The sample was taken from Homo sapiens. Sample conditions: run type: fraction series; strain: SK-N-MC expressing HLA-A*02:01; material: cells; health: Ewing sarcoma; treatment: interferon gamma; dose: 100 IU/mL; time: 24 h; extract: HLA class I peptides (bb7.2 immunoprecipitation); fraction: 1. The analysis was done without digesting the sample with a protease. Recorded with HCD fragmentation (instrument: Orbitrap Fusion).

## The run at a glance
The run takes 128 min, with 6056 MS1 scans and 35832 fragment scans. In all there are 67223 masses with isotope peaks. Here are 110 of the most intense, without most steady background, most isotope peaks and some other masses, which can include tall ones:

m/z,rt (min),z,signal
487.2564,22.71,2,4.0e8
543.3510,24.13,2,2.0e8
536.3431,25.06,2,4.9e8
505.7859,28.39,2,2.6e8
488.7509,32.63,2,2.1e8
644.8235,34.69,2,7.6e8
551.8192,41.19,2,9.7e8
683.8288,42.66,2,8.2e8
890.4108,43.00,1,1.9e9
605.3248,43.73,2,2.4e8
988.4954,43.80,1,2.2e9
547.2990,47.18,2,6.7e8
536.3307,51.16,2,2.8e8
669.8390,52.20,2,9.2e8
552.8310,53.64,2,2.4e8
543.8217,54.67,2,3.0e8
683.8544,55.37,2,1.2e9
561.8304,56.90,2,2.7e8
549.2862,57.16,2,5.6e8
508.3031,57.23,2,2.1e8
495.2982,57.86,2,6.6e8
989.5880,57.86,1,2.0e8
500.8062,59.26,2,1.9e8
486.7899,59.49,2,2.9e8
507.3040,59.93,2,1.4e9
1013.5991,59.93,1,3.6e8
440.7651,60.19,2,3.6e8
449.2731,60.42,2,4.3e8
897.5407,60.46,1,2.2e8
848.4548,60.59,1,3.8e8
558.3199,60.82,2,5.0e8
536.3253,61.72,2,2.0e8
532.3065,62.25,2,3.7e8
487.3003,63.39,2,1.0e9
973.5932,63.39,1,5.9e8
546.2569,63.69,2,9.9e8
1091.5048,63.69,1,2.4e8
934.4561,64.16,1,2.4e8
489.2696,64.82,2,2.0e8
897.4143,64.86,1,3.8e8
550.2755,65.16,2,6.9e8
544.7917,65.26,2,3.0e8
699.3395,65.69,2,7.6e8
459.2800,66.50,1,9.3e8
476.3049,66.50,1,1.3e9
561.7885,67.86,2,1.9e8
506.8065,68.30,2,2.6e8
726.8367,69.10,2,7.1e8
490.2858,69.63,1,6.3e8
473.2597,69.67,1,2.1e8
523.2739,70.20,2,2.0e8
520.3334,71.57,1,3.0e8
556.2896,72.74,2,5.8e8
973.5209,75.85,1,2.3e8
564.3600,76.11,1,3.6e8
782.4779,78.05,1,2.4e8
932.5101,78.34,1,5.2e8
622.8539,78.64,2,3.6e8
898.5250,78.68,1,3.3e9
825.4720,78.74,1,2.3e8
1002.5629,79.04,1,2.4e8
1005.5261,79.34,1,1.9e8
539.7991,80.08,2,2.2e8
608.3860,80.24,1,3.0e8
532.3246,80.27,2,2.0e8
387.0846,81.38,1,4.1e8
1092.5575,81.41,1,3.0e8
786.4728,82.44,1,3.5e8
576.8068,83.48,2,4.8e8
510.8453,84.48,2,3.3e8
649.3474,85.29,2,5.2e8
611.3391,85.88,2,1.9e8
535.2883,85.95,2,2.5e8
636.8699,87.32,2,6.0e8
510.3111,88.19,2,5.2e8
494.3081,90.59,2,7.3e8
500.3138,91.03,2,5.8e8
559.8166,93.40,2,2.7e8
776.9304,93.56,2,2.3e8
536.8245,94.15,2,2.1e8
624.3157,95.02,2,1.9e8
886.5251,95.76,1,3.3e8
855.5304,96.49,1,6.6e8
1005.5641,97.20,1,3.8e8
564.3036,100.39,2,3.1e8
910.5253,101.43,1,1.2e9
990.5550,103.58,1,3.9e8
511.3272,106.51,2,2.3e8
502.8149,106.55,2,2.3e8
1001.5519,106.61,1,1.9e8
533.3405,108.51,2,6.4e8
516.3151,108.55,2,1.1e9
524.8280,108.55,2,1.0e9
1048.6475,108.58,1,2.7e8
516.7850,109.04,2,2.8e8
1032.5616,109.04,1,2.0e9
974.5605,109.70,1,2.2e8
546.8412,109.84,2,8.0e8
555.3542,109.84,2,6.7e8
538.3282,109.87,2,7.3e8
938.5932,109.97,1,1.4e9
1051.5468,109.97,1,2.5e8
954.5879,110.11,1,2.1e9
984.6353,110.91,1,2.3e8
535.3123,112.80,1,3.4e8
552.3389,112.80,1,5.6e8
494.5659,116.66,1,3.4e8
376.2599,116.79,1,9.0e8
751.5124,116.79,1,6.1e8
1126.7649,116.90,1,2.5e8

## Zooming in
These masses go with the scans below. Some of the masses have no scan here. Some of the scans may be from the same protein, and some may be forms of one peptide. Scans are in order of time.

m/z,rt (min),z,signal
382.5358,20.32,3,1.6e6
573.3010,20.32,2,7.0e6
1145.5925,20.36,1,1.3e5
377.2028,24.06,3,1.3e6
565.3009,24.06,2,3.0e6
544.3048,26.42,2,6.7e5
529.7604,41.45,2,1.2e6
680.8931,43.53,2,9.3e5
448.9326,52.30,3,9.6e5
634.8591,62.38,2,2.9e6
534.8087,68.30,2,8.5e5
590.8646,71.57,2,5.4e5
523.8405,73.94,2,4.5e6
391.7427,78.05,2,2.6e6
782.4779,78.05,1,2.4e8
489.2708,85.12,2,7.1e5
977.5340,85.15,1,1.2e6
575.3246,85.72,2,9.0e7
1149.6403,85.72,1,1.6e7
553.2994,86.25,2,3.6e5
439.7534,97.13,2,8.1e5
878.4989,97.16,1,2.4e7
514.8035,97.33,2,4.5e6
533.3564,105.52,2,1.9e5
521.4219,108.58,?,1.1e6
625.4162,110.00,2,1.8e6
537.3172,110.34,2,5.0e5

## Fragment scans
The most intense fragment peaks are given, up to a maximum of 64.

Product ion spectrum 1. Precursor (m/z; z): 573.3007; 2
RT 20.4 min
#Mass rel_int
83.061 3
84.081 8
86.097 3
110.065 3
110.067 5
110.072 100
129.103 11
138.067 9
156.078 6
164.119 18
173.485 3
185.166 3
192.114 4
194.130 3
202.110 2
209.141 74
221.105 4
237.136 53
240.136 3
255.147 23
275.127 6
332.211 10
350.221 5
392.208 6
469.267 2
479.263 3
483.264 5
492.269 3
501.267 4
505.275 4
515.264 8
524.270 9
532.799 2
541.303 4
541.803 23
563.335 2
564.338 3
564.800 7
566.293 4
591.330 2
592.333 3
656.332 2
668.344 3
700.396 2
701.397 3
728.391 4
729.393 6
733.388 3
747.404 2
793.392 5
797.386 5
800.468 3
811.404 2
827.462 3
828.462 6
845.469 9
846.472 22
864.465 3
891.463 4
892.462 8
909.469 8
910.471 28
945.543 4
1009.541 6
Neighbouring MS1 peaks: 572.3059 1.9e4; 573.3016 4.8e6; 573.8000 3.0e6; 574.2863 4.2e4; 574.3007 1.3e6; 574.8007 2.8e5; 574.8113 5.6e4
Candidates, best first:
1. HVIEKM(+15.99)HHV | firm
From: Interferon-induced helicase C domain-containing protein 1 (IFIH1, Q9BYX4)
Fragment assignments: y2 = 255.147; y3 = 392.208; y7 = 909.469; b2 = 237.136; b3 = 350.221; b4 = 479.263; b4++ = 240.136; b7 = 891.463; y7-CH4SO = 845.469; b3-H2O = 332.211; b7-CH4SO = 827.462; a2 = 209.141; precursor-CH4SO++ = 541.303; internal HH = 275.127; imm(K-NH3) = 84.081; imm(L/I) = 86.097; imm(H) = 110.072

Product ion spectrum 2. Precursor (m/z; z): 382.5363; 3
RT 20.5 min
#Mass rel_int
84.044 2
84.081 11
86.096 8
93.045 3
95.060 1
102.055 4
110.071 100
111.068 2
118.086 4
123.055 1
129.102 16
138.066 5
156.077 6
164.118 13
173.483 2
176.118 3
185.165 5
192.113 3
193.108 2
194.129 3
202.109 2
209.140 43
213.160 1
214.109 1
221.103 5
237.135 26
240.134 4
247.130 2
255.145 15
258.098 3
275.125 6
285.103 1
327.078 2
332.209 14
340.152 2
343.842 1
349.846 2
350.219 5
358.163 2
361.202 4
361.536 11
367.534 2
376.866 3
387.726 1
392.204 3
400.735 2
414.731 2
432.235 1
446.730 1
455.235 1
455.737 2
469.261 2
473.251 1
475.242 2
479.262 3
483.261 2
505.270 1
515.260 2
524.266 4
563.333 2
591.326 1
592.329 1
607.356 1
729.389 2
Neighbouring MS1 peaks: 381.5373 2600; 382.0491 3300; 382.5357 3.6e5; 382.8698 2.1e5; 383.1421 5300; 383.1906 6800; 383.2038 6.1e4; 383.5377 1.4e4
Same neutral mass as scan 1, at another charge and at about the same time. Recurring here: scan 1's b2, b3, b4, b4++, y2 and y3.
Candidates, best first:
1. HVIEKM(+15.99)HHV | firm
From: Interferon-induced helicase C domain-containing protein 1 (IFIH1, Q9BYX4)
Fragment assignments: y1 = 118.086; y2 = 255.145; y3 = 392.204; y7++ = 455.235; b2 = 237.135; b3 = 350.219; b4 = 479.262; b4++ = 240.134; b5 = 607.356; y4-CH4SO = 475.242; b3-H2O = 332.209; a2 = 209.140; precursor-CH4SO+++ = 361.202; internal VI-CO = 185.165; internal VI = 213.160; internal HH-CO = 247.130; internal HH = 275.125; internal M(+15.99)H = 285.103; imm(E-H2O) = 84.044; imm(K-NH3) = 84.081; imm(L/I) = 86.096; imm(E) = 102.055; imm(H) = 110.071

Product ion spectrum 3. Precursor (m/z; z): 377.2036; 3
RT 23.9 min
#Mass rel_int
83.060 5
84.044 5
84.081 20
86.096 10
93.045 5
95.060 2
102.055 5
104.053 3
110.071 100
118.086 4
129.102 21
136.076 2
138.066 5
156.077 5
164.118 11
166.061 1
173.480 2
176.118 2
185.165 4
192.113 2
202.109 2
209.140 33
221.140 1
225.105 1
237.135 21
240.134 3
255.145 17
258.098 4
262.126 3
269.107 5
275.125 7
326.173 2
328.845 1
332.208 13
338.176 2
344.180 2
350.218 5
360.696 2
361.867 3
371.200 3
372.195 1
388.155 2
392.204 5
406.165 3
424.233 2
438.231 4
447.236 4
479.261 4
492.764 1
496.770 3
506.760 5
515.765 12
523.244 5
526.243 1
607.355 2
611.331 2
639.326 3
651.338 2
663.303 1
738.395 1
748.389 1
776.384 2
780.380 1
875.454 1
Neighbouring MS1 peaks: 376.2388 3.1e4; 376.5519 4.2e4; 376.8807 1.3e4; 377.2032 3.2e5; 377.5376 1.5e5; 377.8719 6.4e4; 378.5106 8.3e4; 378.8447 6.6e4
Relative to scan 1, this peptide measures about 16.00 Da lighter. The peaks in common include that scan's b2, b3, b4, b4++, y2 and y3. Shifted by that mass: that scan's b7 to 875.454.
Candidates, best first:
1. HVIEKMHHV | firm
From: Interferon-induced helicase C domain-containing protein 1 (IFIH1, Q9BYX4)
Fragment assignments: y1 = 118.086; y2 = 255.145; y3 = 392.204; y4 = 523.244; y4++ = 262.126; y5 = 651.338; y5++ = 326.173; y6 = 780.380; y7++ = 447.236; y8++ = 496.770; b2 = 237.135; b3 = 350.218; b4 = 479.261; b4++ = 240.134; b5 = 607.355; b6 = 738.395; b7 = 875.454; b7++ = 438.231; b8++ = 506.760; b3-H2O = 332.208; b6-H2O++ = 360.696; a2 = 209.140; precursor-H2O+++ = 371.200; internal MH = 269.107; internal HH = 275.125; internal MHH = 406.165; internal EKMH = 526.243; imm(E-H2O) = 84.044; imm(K-NH3) = 84.081; imm(L/I) = 86.096; imm(E) = 102.055; imm(M) = 104.053; imm(H) = 110.071

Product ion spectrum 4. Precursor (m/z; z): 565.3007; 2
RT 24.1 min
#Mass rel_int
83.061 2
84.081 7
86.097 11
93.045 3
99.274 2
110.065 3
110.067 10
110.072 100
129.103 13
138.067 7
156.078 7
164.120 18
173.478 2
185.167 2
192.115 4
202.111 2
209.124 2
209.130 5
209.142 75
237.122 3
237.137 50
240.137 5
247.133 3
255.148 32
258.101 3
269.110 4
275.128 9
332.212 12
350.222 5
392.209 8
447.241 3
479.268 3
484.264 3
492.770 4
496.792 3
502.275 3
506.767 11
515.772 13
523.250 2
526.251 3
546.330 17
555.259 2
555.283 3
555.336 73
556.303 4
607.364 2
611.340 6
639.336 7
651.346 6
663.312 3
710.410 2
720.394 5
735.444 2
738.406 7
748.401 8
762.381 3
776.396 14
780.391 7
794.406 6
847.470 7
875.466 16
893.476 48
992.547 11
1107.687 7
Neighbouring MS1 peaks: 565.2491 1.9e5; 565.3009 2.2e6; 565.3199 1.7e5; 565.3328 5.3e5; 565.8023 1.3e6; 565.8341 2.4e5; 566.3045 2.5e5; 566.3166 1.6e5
Same neutral mass as scan 3, at another charge and at about the same time. The peaks in common include that scan's b7, b8++, y2, y3, y4, y5, y6 and y7++.
Candidates, best first:
1. HVIEKMHHV | firm
From: Interferon-induced helicase C domain-containing protein 1 (IFIH1, Q9BYX4)
Fragment assignments: y2 = 255.148; y3 = 392.209; y4 = 523.250; y5 = 651.346; y6 = 780.391; y7 = 893.476; y7++ = 447.241; y8 = 992.547; b2 = 237.137; b3 = 350.222; b4 = 479.268; b4++ = 240.137; b5 = 607.364; b6 = 738.406; b7 = 875.466; b8++ = 506.767; y6-H2O = 762.381; b3-H2O = 332.212; b6-H2O = 720.394; a2 = 209.142; a6 = 710.410; a7 = 847.470; precursor-H2O++ = 556.303; internal HH-CO = 247.133; internal MH = 269.110; internal HH = 275.128; internal IEKM = 502.275; internal EKMH = 526.251; imm(K-NH3) = 84.081; imm(L/I) = 86.097; imm(H) = 110.072

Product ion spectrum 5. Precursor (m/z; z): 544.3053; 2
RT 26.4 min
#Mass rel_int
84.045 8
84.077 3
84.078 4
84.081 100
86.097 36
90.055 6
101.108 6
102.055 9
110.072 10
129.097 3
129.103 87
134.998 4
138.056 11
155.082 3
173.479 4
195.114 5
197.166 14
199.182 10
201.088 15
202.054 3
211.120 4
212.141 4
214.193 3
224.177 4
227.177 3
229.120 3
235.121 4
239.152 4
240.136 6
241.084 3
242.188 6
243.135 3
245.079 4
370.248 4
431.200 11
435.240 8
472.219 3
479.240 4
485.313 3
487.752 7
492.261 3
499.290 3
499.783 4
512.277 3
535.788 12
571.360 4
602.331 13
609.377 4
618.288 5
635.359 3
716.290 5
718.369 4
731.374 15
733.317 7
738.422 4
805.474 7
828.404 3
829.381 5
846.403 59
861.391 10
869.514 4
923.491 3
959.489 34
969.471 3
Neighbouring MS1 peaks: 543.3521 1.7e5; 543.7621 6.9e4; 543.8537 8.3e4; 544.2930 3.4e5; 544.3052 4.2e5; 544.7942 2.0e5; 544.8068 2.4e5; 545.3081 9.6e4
Candidates, best first:
1. KIQKELEEA | good
From: Nuclear cap-binding protein subunit 1 (NCBP1, Q09161)
Fragment assignments: y1 = 90.055; y6 = 718.369; b2 = 242.188; b3 = 370.248; b7 = 869.514; b8++ = 499.783; y2-H2O = 201.088; y7-H2O = 828.404; b2-H2O = 224.177; b5-H2O = 609.377; a1 = 101.108; a2 = 214.193; precursor-NH3++ = 535.788; internal IQKE = 499.290; imm(E-H2O) = 84.045; imm(K-NH3) = 84.081; imm(L/I) = 86.097; imm(E) = 102.055

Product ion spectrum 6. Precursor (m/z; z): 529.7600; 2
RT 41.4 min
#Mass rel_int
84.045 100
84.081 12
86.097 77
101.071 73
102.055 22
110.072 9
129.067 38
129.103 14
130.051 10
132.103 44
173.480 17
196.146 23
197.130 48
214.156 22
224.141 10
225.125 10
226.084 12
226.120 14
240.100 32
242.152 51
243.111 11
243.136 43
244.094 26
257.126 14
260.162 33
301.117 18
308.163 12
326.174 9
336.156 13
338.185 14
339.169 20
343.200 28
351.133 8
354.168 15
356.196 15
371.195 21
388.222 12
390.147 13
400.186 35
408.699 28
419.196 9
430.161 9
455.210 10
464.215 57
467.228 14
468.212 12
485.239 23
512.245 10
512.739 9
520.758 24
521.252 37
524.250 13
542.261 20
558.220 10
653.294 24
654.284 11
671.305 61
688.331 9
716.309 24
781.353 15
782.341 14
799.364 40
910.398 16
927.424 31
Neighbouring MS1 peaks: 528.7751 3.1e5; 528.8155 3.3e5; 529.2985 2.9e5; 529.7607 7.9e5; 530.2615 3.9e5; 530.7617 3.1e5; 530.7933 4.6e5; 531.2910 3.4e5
Candidates, best first:
1. QINEGEQQL | firm
From: Sorting nexin-4 (SNX4, O95219)
Fragment assignments: y1 = 132.103; y2 = 260.162; y3 = 388.222; b2 = 242.152; b3 = 356.196; b4 = 485.239; b5 = 542.261; b6 = 671.305; b7 = 799.364; b8 = 927.424; y2-NH3 = 243.136; y3-NH3 = 371.195; b2-H2O = 224.141; b2-NH3 = 225.125; b3-H2O = 338.185; b3-NH3 = 339.169; b4-H2O = 467.228; b4-NH3 = 468.212; b5-H2O = 524.250; b6-H2O = 653.294; b6-NH3 = 654.284; b7-H2O = 781.353; b7-NH3 = 782.341; b8-NH3 = 910.398; a1 = 101.071; a2 = 214.156; precursor-H2O++ = 520.758; precursor-NH3++ = 521.252; internal NE-H2O = 226.084; internal NE = 244.094; internal QQ = 257.126; internal NEG = 301.117; internal NEGE = 430.161; imm(E-H2O) = 84.045; imm(L/I) = 86.097; imm(E) = 102.055

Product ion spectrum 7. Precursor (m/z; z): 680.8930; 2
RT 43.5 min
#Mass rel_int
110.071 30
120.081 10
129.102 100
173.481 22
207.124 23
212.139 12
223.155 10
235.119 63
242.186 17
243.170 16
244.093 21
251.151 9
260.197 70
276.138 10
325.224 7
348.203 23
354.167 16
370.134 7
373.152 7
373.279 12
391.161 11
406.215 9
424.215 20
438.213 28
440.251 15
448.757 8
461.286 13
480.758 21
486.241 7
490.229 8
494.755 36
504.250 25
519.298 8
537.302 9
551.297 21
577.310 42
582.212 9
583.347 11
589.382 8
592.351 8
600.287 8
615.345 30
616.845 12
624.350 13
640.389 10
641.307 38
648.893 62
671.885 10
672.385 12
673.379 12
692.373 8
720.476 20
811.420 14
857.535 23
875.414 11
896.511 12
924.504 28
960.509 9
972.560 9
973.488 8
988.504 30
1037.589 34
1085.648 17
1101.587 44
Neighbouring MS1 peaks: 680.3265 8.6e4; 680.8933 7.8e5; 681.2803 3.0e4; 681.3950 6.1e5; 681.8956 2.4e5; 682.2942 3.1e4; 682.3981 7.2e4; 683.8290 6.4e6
Candidates, best first:
1. KM(+15.99)LDHPHIIKL | firm
From: Serine/threonine-protein kinase SIK2 (SIK2, Q9H0K1)
Fragment assignments: y2 = 260.197; y3 = 373.279; y6 = 720.476; y7 = 857.535; y8 = 972.560; y9 = 1085.648; y10++ = 616.845; b2 = 276.138; b4 = 504.250; b5 = 641.307; b7 = 875.414; b7++ = 438.213; b8 = 988.504; b8++ = 494.755; b9 = 1101.587; b9++ = 551.297; b10++ = 615.345; y2-H2O = 242.186; y2-NH3 = 243.170; b2-CH4SO = 212.139; b3-CH4SO = 325.224; b4-CH4SO = 440.251; b4-H2O = 486.241; b5-CH4SO = 577.310; b7-CH4SO = 811.420; b8-CH4SO = 924.504; b9-CH4SO = 1037.589; a8 = 960.509; precursor-CH4SO++ = 648.893; precursor-H2O++ = 671.885; precursor-NH3++ = 672.385; internal HP-CO = 207.124; internal HI-CO = 223.155; internal HP = 235.119; internal HI = 251.151; internal PHI = 348.203; internal PHII = 461.286; internal PHIIK = 589.382; imm(H) = 110.071

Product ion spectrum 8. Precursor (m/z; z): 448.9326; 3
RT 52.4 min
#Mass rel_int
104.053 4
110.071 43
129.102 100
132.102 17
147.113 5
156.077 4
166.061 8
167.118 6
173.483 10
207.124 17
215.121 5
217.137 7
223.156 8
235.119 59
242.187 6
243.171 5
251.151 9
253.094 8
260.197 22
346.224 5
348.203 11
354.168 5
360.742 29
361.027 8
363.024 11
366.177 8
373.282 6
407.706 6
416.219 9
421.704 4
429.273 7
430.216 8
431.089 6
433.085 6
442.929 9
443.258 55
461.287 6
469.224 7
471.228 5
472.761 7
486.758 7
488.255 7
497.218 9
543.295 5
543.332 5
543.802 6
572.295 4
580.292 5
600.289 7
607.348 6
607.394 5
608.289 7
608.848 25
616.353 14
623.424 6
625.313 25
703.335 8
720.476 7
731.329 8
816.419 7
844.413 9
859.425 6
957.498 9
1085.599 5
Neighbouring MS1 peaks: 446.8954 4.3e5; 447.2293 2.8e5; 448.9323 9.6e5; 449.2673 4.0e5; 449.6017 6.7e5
Relative to scan 7, this peptide measures about 16.00 Da lighter. Shared peaks include that scan's y2, y3 and y6. Moved by the same mass, divided by the ion's charge: scan 7's b4 to 488.255, b5 to 625.313, b7 to 859.425, b7++ to 430.216, b8++ to 486.758.
Candidates, best first:
1. KMLDHPHIIKL | firm
From: Serine/threonine-protein kinase SIK2 (SIK2, Q9H0K1)
Fragment assignments: y1 = 132.102; y2 = 260.197; y3 = 373.282; y5 = 623.424; y6 = 720.476; y6++ = 360.742; y7++ = 429.273; y9++ = 543.332; y10++ = 608.848; b4 = 488.255; b5 = 625.313; b7 = 859.425; b7++ = 430.216; b8++ = 486.758; b9 = 1085.599; b9++ = 543.295; b10++ = 607.348; y2-H2O = 242.187; y2-NH3 = 243.171; b4-NH3 = 471.228; b5-NH3 = 608.289; b7-NH3++ = 421.704; precursor-H2O+++ = 442.929; precursor-NH3+++ = 443.258; internal HP-CO = 207.124; internal HI-CO = 223.156; internal HP = 235.119; internal HI = 251.151; internal DH = 253.094; internal PHI = 348.203; internal LDH = 366.177; internal PHII = 461.287; internal MLDH = 497.218; imm(M) = 104.053; imm(H) = 110.071; b9++ isotope = 543.802

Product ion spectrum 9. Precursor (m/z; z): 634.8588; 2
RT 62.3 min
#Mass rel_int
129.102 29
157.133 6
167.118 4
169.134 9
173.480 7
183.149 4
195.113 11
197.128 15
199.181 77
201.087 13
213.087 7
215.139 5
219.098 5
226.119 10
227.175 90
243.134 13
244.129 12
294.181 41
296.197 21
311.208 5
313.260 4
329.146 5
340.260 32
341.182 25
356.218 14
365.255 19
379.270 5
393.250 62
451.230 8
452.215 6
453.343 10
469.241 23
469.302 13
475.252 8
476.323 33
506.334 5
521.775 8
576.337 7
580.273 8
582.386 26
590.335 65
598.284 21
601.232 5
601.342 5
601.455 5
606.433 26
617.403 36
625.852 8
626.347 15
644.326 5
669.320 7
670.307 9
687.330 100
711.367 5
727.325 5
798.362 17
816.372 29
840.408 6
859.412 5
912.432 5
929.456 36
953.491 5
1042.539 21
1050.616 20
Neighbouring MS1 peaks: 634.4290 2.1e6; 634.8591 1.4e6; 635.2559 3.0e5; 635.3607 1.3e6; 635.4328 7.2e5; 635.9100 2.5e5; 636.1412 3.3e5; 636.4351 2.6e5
Candidates, best first:
1. LLILEPDKQEA | firm
From: Eukaryotic translation initiation factor 3 subunit M (EIF3M, Q7L2H7)
Fragment assignments: y2 = 219.098; y4 = 475.252; y6 = 687.330; y7 = 816.372; y8 = 929.456; y9 = 1042.539; y9++ = 521.775; b2 = 227.175; b3 = 340.260; b4 = 453.343; b5 = 582.386; b9 = 1050.616; b10++ = 590.335; y2-H2O = 201.087; y3-H2O = 329.146; y6-H2O = 669.320; y6-NH3 = 670.307; y7-H2O = 798.362; y8-NH3 = 912.432; a2 = 199.181; precursor-H2O++ = 625.852; precursor-NH3++ = 626.347; internal PD = 213.087; internal LE-CO = 215.139; internal LE = 243.134; internal DK = 244.129; internal PDK = 341.182; internal ILE = 356.218; internal PDKQ = 469.241; internal LILE = 469.302; internal PDKQE = 598.284

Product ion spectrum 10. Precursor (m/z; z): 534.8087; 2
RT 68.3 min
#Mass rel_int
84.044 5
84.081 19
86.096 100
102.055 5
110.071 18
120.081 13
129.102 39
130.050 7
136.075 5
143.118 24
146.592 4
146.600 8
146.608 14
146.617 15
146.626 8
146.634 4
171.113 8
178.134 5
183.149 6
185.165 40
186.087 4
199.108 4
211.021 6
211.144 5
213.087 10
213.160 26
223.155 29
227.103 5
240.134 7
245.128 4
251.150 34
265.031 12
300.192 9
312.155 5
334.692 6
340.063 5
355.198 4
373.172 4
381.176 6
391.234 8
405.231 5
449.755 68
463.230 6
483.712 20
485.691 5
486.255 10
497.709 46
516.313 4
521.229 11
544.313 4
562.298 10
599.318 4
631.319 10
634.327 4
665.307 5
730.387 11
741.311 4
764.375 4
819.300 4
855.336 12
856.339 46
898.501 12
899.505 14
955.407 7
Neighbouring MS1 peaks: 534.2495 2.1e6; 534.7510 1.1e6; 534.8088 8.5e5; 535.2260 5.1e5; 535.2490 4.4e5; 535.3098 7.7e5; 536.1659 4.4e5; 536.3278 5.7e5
Candidates, best first:
1. GLPEKPFPLA | fair
From: 1-phosphatidylinositol 4,5-bisphosphate phosphodiesterase beta-2 (PLCB2, Q00722), if the peptide is right
Fragment assignments: y3 = 300.192; y5 = 544.313; y8 = 898.501; y8++ = 449.755; b2 = 171.113; a2 = 143.118; internal PEK = 355.198; internal PEKPF = 599.318; imm(E-H2O) = 84.044; imm(K-NH3) = 84.081; imm(L/I) = 86.096; imm(E) = 102.055; imm(F) = 120.081

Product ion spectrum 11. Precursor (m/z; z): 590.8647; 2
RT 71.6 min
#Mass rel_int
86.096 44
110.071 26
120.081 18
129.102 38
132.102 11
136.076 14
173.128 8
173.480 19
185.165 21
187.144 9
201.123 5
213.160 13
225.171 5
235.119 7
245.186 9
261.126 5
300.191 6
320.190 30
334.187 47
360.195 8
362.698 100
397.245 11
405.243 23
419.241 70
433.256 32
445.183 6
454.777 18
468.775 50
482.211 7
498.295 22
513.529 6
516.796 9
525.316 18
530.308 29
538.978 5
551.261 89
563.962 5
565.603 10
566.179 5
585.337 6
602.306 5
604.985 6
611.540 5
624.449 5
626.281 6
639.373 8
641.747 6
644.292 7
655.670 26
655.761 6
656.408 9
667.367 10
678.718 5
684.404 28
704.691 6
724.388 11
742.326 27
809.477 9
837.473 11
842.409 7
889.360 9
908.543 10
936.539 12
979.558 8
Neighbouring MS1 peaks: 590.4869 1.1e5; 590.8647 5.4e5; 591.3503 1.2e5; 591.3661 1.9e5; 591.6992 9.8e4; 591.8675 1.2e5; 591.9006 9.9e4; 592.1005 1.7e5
Candidates, best first:
1. RIYPHGLVLL | firm
From: Spermine synthase (SMS, P52788)
Fragment assignments: y1 = 132.102; y2 = 245.186; b3 = 433.256; b4 = 530.308; b5 = 667.367; b5++ = 334.187; b6 = 724.388; b6++ = 362.698; b7 = 837.473; b7++ = 419.241; b8 = 936.539; b8++ = 468.775; b9++ = 525.316; a5 = 639.373; a7 = 809.477; a8 = 908.543; internal LV-CO = 185.165; internal LV = 213.160; internal PH = 235.119; imm(L/I) = 86.096; imm(H) = 110.071; imm(Y) = 136.076

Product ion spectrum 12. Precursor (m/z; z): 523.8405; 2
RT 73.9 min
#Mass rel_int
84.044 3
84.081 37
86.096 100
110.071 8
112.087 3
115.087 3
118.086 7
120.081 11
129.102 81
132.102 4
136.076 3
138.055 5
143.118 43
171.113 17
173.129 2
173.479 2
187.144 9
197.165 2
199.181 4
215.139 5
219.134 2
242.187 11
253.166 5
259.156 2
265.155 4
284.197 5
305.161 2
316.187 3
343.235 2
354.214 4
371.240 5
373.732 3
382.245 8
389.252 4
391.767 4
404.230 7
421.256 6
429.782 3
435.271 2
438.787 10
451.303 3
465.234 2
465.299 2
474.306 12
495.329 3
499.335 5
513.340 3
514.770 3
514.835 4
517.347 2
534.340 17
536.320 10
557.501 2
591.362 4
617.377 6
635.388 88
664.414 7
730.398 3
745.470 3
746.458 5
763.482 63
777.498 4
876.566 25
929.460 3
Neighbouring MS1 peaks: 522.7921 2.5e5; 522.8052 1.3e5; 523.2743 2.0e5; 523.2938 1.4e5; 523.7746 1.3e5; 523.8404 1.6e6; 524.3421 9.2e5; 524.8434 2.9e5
Candidates, best first:
1. GLLKTLRFV | firm
From: Nuclear receptor subfamily 0 group B member 1 (NR0B1, P51843)
Fragment assignments: y1 = 118.086; y2 = 265.155; y3 = 421.256; y4 = 534.340; y5 = 635.388; y6 = 763.482; y6++ = 382.245; y7 = 876.566; y7++ = 438.787; y8++ = 495.329; b2 = 171.113; b3 = 284.197; b5 = 513.340; b7++ = 391.767; b8++ = 465.299; y3-NH3 = 404.230; y5-H2O = 617.377; y6-H2O = 745.470; y6-NH3 = 746.458; y6-NH3++ = 373.732; y7-H2O++ = 429.782; a2 = 143.118; precursor-H2O++ = 514.835; internal TL-CO = 187.144; internal TL = 215.139; internal LK = 242.187; internal LKT = 343.235; internal TLR = 371.240; internal KTLR = 499.335; imm(K-NH3) = 84.081; imm(L/I) = 86.096; imm(R-NH3) = 112.087; imm(F) = 120.081

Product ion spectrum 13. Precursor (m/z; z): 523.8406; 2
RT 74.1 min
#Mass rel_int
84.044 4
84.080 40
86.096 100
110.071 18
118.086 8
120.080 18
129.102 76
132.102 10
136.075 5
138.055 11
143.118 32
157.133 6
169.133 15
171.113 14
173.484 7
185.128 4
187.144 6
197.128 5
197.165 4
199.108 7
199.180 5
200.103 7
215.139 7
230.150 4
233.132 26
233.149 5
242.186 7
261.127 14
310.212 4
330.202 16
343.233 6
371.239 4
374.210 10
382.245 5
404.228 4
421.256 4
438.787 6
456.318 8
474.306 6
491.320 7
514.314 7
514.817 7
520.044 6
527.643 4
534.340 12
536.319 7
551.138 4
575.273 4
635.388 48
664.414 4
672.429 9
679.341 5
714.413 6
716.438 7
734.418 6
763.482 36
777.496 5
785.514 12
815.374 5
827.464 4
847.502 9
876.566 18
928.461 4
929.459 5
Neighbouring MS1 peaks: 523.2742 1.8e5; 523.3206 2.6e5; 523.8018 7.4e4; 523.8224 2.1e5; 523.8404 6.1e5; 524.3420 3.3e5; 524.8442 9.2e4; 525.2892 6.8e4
Same precursor as scan 12 and at about the same time. Recurring here: scan 12's y1, y3, y4, y5, y6, y6++, y7 and y7++.
Candidates, best first:
1. GLLKTLRFV | firm
From: Nuclear receptor subfamily 0 group B member 1 (NR0B1, P51843)
Fragment assignments: y1 = 118.086; y3 = 421.256; y4 = 534.340; y5 = 635.388; y6 = 763.482; y6++ = 382.245; y7 = 876.566; y7++ = 438.787; b2 = 171.113; y3-NH3 = 404.228; a2 = 143.118; internal LKT = 343.233; internal TLR = 371.239; internal LLKT = 456.318; imm(K-NH3) = 84.080; imm(L/I) = 86.096; imm(F) = 120.080
Likely also present: M(+15.99)LLTKLPTI, charge 2, m/z 523.32; its peaks: y1 = 132.102; y2 = 233.149; b2 = 261.127; y3 = 330.202; b3 = 374.210; y6 = 672.429; b6 = 716.438; y7 = 785.514

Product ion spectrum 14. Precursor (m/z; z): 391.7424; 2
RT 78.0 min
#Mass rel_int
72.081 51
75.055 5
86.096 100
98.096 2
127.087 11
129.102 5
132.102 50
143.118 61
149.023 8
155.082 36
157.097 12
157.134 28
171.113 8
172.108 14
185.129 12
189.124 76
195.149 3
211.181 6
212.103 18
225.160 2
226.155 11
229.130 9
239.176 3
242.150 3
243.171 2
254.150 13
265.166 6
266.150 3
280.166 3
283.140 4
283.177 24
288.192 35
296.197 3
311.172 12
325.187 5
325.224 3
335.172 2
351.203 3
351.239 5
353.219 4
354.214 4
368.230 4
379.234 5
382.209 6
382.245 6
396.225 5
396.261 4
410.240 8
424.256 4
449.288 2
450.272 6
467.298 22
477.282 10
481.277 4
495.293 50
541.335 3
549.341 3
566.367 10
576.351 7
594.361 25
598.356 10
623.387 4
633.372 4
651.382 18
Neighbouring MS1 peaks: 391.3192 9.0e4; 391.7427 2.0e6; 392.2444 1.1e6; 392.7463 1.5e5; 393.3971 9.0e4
Candidates, best first:
1. ALGPGVVGI | firm
From: Gamma-secretase subunit APH-1A (APH1A, Q96BI3)
Fragment assignments: y1 = 132.102; y2 = 189.124; y3 = 288.192; y6 = 541.335; y7 = 598.356; b2 = 185.129; b3 = 242.150; b5 = 396.225; b6 = 495.293; b7 = 594.361; b8 = 651.382; y2-H2O = 171.113; b6-H2O = 477.282; b7-H2O = 576.351; b8-H2O = 633.372; a2 = 157.134; a5 = 368.230; a6 = 467.298; a7 = 566.367; a8 = 623.387; internal GP-CO = 127.087; internal GV-CO = 129.102; internal GP = 155.082; internal GV = 157.097; internal GPG = 212.103; internal PGV = 254.150; internal GPGV = 311.172; internal LGPG = 325.187; internal PGVV = 353.219; internal PGVVG = 410.240; imm(V) = 72.081; imm(L/I) = 86.096

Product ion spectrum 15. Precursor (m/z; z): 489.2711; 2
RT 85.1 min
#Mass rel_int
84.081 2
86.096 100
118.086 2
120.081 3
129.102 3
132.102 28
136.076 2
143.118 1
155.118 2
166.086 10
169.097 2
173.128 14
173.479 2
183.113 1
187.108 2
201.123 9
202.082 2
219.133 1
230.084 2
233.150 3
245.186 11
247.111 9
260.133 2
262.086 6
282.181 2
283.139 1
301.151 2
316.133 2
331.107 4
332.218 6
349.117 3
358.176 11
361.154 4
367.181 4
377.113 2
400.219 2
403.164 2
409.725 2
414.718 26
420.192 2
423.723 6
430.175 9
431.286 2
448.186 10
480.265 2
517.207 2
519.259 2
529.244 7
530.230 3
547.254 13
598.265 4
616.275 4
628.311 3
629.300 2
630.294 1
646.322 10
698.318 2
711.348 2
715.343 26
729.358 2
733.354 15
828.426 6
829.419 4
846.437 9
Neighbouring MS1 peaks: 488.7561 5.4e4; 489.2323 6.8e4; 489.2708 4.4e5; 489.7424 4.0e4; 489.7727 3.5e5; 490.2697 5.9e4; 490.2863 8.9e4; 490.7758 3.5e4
Candidates, best first:
1. VM(+15.99)NSVVSLL | firm
From: Eukaryotic translation initiation factor 3 subunit M (EIF3M, Q7L2H7)
Fragment assignments: y1 = 132.102; y2 = 245.186; y3 = 332.218; y4 = 431.286; b2 = 247.111; b3 = 361.154; b4 = 448.186; b5 = 547.254; b6 = 646.322; b7 = 733.354; b8 = 846.437; b2-CH4SO = 183.113; b4-H2O = 430.175; b5-H2O = 529.244; b5-NH3 = 530.230; b6-H2O = 628.311; b6-NH3 = 629.300; b7-H2O = 715.343; b8-H2O = 828.426; b8-NH3 = 829.419; a4 = 420.192; a5 = 519.259; precursor-H2O++ = 480.265; internal SV-H2O = 169.097; internal SL-CO = 173.128; internal SV = 187.108; internal SL = 201.123; internal NS = 202.082; internal M(+15.99)N = 262.086; internal NSV-H2O = 283.139; internal NSV = 301.151; internal M(+15.99)NS-H2O = 331.107; internal M(+15.99)NS = 349.117; internal NSVV = 400.219; imm(L/I) = 86.096

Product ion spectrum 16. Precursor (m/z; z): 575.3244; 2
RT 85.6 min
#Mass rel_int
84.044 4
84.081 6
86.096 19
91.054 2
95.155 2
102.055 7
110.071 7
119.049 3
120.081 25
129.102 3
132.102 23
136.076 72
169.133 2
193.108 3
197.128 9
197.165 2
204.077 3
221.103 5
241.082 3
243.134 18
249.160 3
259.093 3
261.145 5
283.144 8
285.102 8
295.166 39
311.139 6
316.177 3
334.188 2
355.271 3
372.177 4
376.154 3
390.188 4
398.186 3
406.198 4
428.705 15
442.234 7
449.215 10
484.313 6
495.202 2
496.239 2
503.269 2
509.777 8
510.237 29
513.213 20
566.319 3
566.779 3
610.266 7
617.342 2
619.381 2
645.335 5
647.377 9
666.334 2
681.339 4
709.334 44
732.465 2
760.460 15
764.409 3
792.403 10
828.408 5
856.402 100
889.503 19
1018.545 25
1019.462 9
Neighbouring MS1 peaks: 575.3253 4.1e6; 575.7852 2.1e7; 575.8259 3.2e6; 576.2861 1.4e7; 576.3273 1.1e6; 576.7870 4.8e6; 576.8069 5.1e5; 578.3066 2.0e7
Candidates, best first:
1. KLLEYIEEI | firm
From: Hyaluronan mediated motility receptor (HMMR, O75330)
Fragment assignments: y1 = 132.102; y2 = 261.145; y3 = 390.188; y4 = 503.269; y5 = 666.334; b3 = 355.271; b4 = 484.313; b5 = 647.377; b6 = 760.460; b7 = 889.503; b8 = 1018.545; b8++ = 509.777; y2-H2O = 243.134; y3-H2O = 372.177; a5 = 619.381; a6 = 732.465; precursor-H2O++ = 566.319; internal LEY = 406.198; imm(E-H2O) = 84.044; imm(K-NH3) = 84.081; imm(L/I) = 86.096; imm(E) = 102.055; imm(Y) = 136.076
Likely also present: HM(+15.99)LDPVFYL, charge 2, m/z 575.78; its peaks: b2 = 285.102; y2 = 295.166; b3 = 398.186; y3 = 442.234; b4 = 513.213; b5 = 610.266; b6 = 709.334; b7 = 856.402; b8 = 1019.462

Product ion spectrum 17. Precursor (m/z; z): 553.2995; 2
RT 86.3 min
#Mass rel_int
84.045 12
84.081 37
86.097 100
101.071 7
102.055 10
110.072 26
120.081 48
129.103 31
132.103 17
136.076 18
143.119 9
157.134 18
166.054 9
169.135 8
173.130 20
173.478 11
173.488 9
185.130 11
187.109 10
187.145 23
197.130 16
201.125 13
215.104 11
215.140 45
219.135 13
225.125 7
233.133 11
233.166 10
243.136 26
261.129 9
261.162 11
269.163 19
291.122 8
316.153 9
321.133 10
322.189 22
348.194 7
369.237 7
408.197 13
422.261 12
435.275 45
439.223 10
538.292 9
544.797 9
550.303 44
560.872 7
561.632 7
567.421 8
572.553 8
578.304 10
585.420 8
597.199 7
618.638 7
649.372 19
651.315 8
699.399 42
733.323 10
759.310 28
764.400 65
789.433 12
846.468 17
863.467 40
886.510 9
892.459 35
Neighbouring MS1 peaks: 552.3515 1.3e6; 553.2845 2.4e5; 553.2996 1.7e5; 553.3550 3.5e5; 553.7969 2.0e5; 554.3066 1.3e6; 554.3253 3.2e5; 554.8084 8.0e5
Candidates, best first:
1. ELVDVDFRL | firm
From: Centrosomal protein of 72 kDa (CEP72, Q9P209)
Fragment assignments: y1 = 132.103; y3 = 435.275; y4 = 550.303; y5 = 649.372; y6 = 764.400; y7 = 863.467; b2 = 243.136; b2-H2O = 225.125; b4-H2O = 439.223; b5-H2O = 538.292; a1 = 102.055; a2 = 215.140; internal VD-CO = 187.109; internal VD = 215.104; imm(E-H2O) = 84.045; imm(L/I) = 86.097; imm(F) = 120.081

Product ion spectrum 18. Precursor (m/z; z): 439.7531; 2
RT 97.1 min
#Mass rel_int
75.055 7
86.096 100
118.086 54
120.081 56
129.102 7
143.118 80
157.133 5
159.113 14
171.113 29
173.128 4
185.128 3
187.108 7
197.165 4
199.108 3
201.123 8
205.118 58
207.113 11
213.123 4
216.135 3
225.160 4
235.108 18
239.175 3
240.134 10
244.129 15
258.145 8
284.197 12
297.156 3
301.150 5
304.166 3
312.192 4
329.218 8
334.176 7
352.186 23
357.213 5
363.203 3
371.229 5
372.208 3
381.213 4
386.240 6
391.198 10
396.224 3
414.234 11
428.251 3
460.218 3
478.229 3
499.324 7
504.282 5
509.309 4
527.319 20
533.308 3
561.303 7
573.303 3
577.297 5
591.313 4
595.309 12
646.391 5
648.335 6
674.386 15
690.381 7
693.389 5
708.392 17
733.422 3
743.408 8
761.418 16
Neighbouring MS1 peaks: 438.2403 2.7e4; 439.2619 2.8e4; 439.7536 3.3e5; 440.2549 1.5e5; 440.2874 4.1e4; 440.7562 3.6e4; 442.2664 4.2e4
Candidates, best first:
1. GIISGVFSV | firm
From: Gamma-secretase subunit APH-1A (APH1A, Q96BI3)
Fragment assignments: y1 = 118.086; y2 = 205.118; y3 = 352.186; y6 = 595.309; y7 = 708.392; b2 = 171.113; b3 = 284.197; b4 = 371.229; b5 = 428.251; b6 = 527.319; b7 = 674.386; b8 = 761.418; y2-H2O = 187.108; y3-H2O = 334.176; y6-H2O = 577.297; y7-H2O = 690.381; b6-H2O = 509.309; b8-H2O = 743.408; a2 = 143.118; a6 = 499.324; a7 = 646.391; a8 = 733.422; internal IS-CO = 173.128; internal IS = 201.123; internal FS-CO = 207.113; internal FS = 235.108; internal ISG-H2O = 240.134; internal SGV = 244.129; internal ISG = 258.145; internal GVF = 304.166; internal ISGV = 357.213; internal SGVF = 391.198; imm(L/I) = 86.096; imm(F) = 120.081

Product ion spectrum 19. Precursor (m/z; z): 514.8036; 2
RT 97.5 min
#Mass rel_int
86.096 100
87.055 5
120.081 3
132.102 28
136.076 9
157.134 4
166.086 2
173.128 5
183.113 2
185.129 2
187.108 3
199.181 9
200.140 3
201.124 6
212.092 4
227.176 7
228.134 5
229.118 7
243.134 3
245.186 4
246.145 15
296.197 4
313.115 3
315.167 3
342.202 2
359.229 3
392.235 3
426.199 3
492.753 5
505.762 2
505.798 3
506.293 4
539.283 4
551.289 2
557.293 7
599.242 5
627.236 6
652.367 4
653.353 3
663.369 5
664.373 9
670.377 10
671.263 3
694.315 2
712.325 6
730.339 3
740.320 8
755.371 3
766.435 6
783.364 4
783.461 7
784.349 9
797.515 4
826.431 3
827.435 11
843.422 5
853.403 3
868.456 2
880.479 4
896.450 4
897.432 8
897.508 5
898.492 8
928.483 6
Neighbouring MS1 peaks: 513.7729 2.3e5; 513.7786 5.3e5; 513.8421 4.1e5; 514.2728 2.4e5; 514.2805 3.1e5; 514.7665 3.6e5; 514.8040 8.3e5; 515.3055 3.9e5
Candidates, best first:
1. ILENSLLNL | firm
From: Interferon-induced helicase C domain-containing protein 1 (IFIH1, Q9BYX4)
Fragment assignments: y1 = 132.102; y2 = 246.145; y3 = 359.229; b2 = 227.176; b5 = 557.293; b6 = 670.377; b7 = 783.461; b8 = 897.508; y2-H2O = 228.134; y2-NH3 = 229.118; y3-NH3 = 342.202; y8-NH3 = 898.492; b5-H2O = 539.283; b6-H2O = 652.367; b6-NH3 = 653.353; b7-NH3 = 766.435; b8-NH3 = 880.479; a2 = 199.181; precursor-H2O++ = 505.798; precursor-NH3++ = 506.293; internal SL-CO = 173.128; internal SL-H2O = 183.113; internal SL = 201.124; internal LE = 243.134; internal NSL = 315.167; imm(L/I) = 86.096; imm(N) = 87.055

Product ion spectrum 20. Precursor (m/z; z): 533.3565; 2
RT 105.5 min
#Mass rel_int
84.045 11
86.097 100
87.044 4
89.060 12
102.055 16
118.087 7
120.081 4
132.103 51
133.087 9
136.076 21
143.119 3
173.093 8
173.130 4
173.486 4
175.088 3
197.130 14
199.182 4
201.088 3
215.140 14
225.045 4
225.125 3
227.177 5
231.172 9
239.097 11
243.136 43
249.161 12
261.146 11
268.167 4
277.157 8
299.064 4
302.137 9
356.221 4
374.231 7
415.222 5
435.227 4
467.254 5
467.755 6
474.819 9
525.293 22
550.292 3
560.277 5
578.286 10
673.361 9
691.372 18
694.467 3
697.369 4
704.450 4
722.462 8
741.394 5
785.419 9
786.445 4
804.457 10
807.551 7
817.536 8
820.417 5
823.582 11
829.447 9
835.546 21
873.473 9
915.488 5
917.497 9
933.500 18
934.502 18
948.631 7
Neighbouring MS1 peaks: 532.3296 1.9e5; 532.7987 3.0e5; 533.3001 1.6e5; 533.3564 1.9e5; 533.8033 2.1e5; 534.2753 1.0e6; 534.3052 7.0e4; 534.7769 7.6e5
Candidates, best first:
1. ELPRLLLLV | good
From: Complement decay-accelerating factor (CD55, P08174)
Fragment assignments: y1 = 118.087; y2 = 231.172; y7 = 823.582; b2 = 243.136; b6 = 722.462; b7 = 835.546; b8 = 948.631; b8++ = 474.819; b2-H2O = 225.125; b6-H2O = 704.450; b7-H2O = 817.536; a1 = 102.055; a2 = 215.140; a6 = 694.467; a7 = 807.551; imm(E-H2O) = 84.045; imm(L/I) = 86.097

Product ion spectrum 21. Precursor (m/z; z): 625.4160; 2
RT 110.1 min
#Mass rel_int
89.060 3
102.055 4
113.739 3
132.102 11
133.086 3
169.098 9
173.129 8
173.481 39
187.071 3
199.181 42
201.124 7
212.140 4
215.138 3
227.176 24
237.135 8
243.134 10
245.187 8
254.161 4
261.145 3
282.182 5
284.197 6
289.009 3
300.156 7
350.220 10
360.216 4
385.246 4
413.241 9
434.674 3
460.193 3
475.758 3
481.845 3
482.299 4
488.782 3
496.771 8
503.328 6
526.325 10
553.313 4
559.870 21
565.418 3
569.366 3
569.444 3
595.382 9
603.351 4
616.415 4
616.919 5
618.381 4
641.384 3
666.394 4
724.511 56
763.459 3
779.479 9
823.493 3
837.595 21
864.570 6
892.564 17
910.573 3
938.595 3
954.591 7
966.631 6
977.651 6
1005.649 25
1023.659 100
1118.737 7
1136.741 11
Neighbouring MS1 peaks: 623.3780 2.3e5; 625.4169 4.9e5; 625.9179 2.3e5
Candidates, best first:
1. LLGELPRLLLL | firm
From: Complement decay-accelerating factor (CD55, P08174)
Fragment assignments: y1 = 132.102; y2 = 245.187; y6 = 724.511; y7 = 837.595; y8 = 966.631; y9 = 1023.659; y10 = 1136.741; b2 = 227.176; b3 = 284.197; b4 = 413.241; b5 = 526.325; b7 = 779.479; b8 = 892.564; b9 = 1005.649; b9++ = 503.328; b10 = 1118.737; b10++ = 559.870; a2 = 199.181; a4 = 385.246; a8 = 864.570; a9 = 977.651; precursor-H2O++ = 616.415; internal GE = 187.071; internal EL-CO = 215.138; internal EL = 243.134; internal PR = 254.161; internal LGE = 300.156; imm(E) = 102.055; precursor-H2O++ isotope = 616.919

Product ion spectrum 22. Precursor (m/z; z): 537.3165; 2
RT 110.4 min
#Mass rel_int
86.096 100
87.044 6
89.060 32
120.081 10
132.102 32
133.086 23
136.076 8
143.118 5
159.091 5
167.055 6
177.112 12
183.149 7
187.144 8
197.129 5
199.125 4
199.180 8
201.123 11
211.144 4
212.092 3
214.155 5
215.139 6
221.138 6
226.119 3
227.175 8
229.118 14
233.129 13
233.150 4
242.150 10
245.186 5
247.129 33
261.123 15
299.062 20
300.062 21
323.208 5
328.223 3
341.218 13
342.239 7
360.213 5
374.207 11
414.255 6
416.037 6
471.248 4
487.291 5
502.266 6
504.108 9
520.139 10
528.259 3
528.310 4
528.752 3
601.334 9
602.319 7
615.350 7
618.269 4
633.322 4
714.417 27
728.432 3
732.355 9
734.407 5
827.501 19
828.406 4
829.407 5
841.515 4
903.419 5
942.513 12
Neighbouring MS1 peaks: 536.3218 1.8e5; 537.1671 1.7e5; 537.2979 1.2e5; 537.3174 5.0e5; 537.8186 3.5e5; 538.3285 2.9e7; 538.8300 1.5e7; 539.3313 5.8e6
Candidates, best first:
1. QLVPYIIDL | good
2. HHRAVILDL | speculative
Another sequence also explains some of the peaks.
From: E3 ubiquitin-protein ligase DTX1 (DTX1, Q86Y01)
Fragment assignments for the leading candidate: y1 = 132.102; y2 = 247.129; y3 = 360.213; b2 = 242.150; b3 = 341.218; b5 = 601.334; b6 = 714.417; b7 = 827.501; y2-H2O = 229.118; b3-H2O = 323.208; a2 = 214.155; precursor-H2O++ = 528.310; internal VP = 197.129; internal II-CO = 199.180; internal II = 227.175; internal PY-CO = 233.129; internal PY = 261.123; internal PYI = 374.207; internal PYII = 487.291; internal PYIID = 602.319; imm(L/I) = 86.096; imm(Y) = 136.076

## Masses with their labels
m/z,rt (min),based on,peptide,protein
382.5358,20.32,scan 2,HVIEKM(+15.99)HHV,IFIH1
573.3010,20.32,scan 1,HVIEKM(+15.99)HHV,IFIH1
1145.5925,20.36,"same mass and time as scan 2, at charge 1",HVIEKM(+15.99)HHV,IFIH1
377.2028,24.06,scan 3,HVIEKMHHV,IFIH1
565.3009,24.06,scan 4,HVIEKMHHV,IFIH1
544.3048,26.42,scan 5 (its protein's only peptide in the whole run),KIQKELEEA,NCBP1 (rests on one peptide)
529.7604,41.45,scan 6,QINEGEQQL,SNX4
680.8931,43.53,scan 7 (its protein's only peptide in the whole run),KM(+15.99)LDHPHIIKL,SIK2 (rests on one peptide)
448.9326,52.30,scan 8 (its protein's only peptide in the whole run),KMLDHPHIIKL,SIK2 (rests on one peptide)
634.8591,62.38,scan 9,LLILEPDKQEA,EIF3M
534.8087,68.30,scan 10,GLPEKPFPLA (uncertain),"PLCB2, if the peptide is right"
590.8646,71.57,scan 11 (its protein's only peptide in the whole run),RIYPHGLVLL,SMS (rests on one peptide)
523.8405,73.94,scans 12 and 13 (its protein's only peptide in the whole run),GLLKTLRFV,NR0B1 (rests on one peptide)
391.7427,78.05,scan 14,ALGPGVVGI,APH1A
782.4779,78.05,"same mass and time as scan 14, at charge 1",ALGPGVVGI,APH1A
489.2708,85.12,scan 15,VM(+15.99)NSVVSLL,EIF3M
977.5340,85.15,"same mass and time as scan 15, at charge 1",VM(+15.99)NSVVSLL,EIF3M
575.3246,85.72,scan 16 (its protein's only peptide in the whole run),KLLEYIEEI,HMMR (rests on one peptide)
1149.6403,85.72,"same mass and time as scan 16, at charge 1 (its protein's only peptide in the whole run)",KLLEYIEEI,HMMR (rests on one peptide)
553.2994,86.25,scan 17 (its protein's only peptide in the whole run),ELVDVDFRL,CEP72 (rests on one peptide)
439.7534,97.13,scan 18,GIISGVFSV,APH1A
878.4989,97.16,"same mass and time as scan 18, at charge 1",GIISGVFSV,APH1A
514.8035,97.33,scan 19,ILENSLLNL,IFIH1
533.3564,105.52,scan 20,ELPRLLLLV,CD55
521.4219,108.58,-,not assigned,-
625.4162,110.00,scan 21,LLGELPRLLLL,CD55
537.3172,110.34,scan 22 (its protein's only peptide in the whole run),QLVPYIIDL,DTX1 (rests on one peptide)

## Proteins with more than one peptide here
- Scans 1, 2, 3, 4 and 19: 2 peptides of Interferon-induced helicase C domain-containing protein 1 (IFIH1, Q9BYX4). These scans cover residues 416-424 and 921-929 of its 1025 residues.
- Scans 9 and 15: 2 peptides of Eukaryotic translation initiation factor 3 subunit M (EIF3M, Q7L2H7). These scans cover residues 63-81 of its 374 residues.
- Scans 14 and 18: 2 peptides of Gamma-secretase subunit APH-1A (APH1A, Q96BI3). These scans cover residues 126-134 and 141-149 of its 265 residues.
- Scans 20 and 21: 2 peptides of Complement decay-accelerating factor (CD55, P08174). These scans cover residues 14-25 of its 381 residues.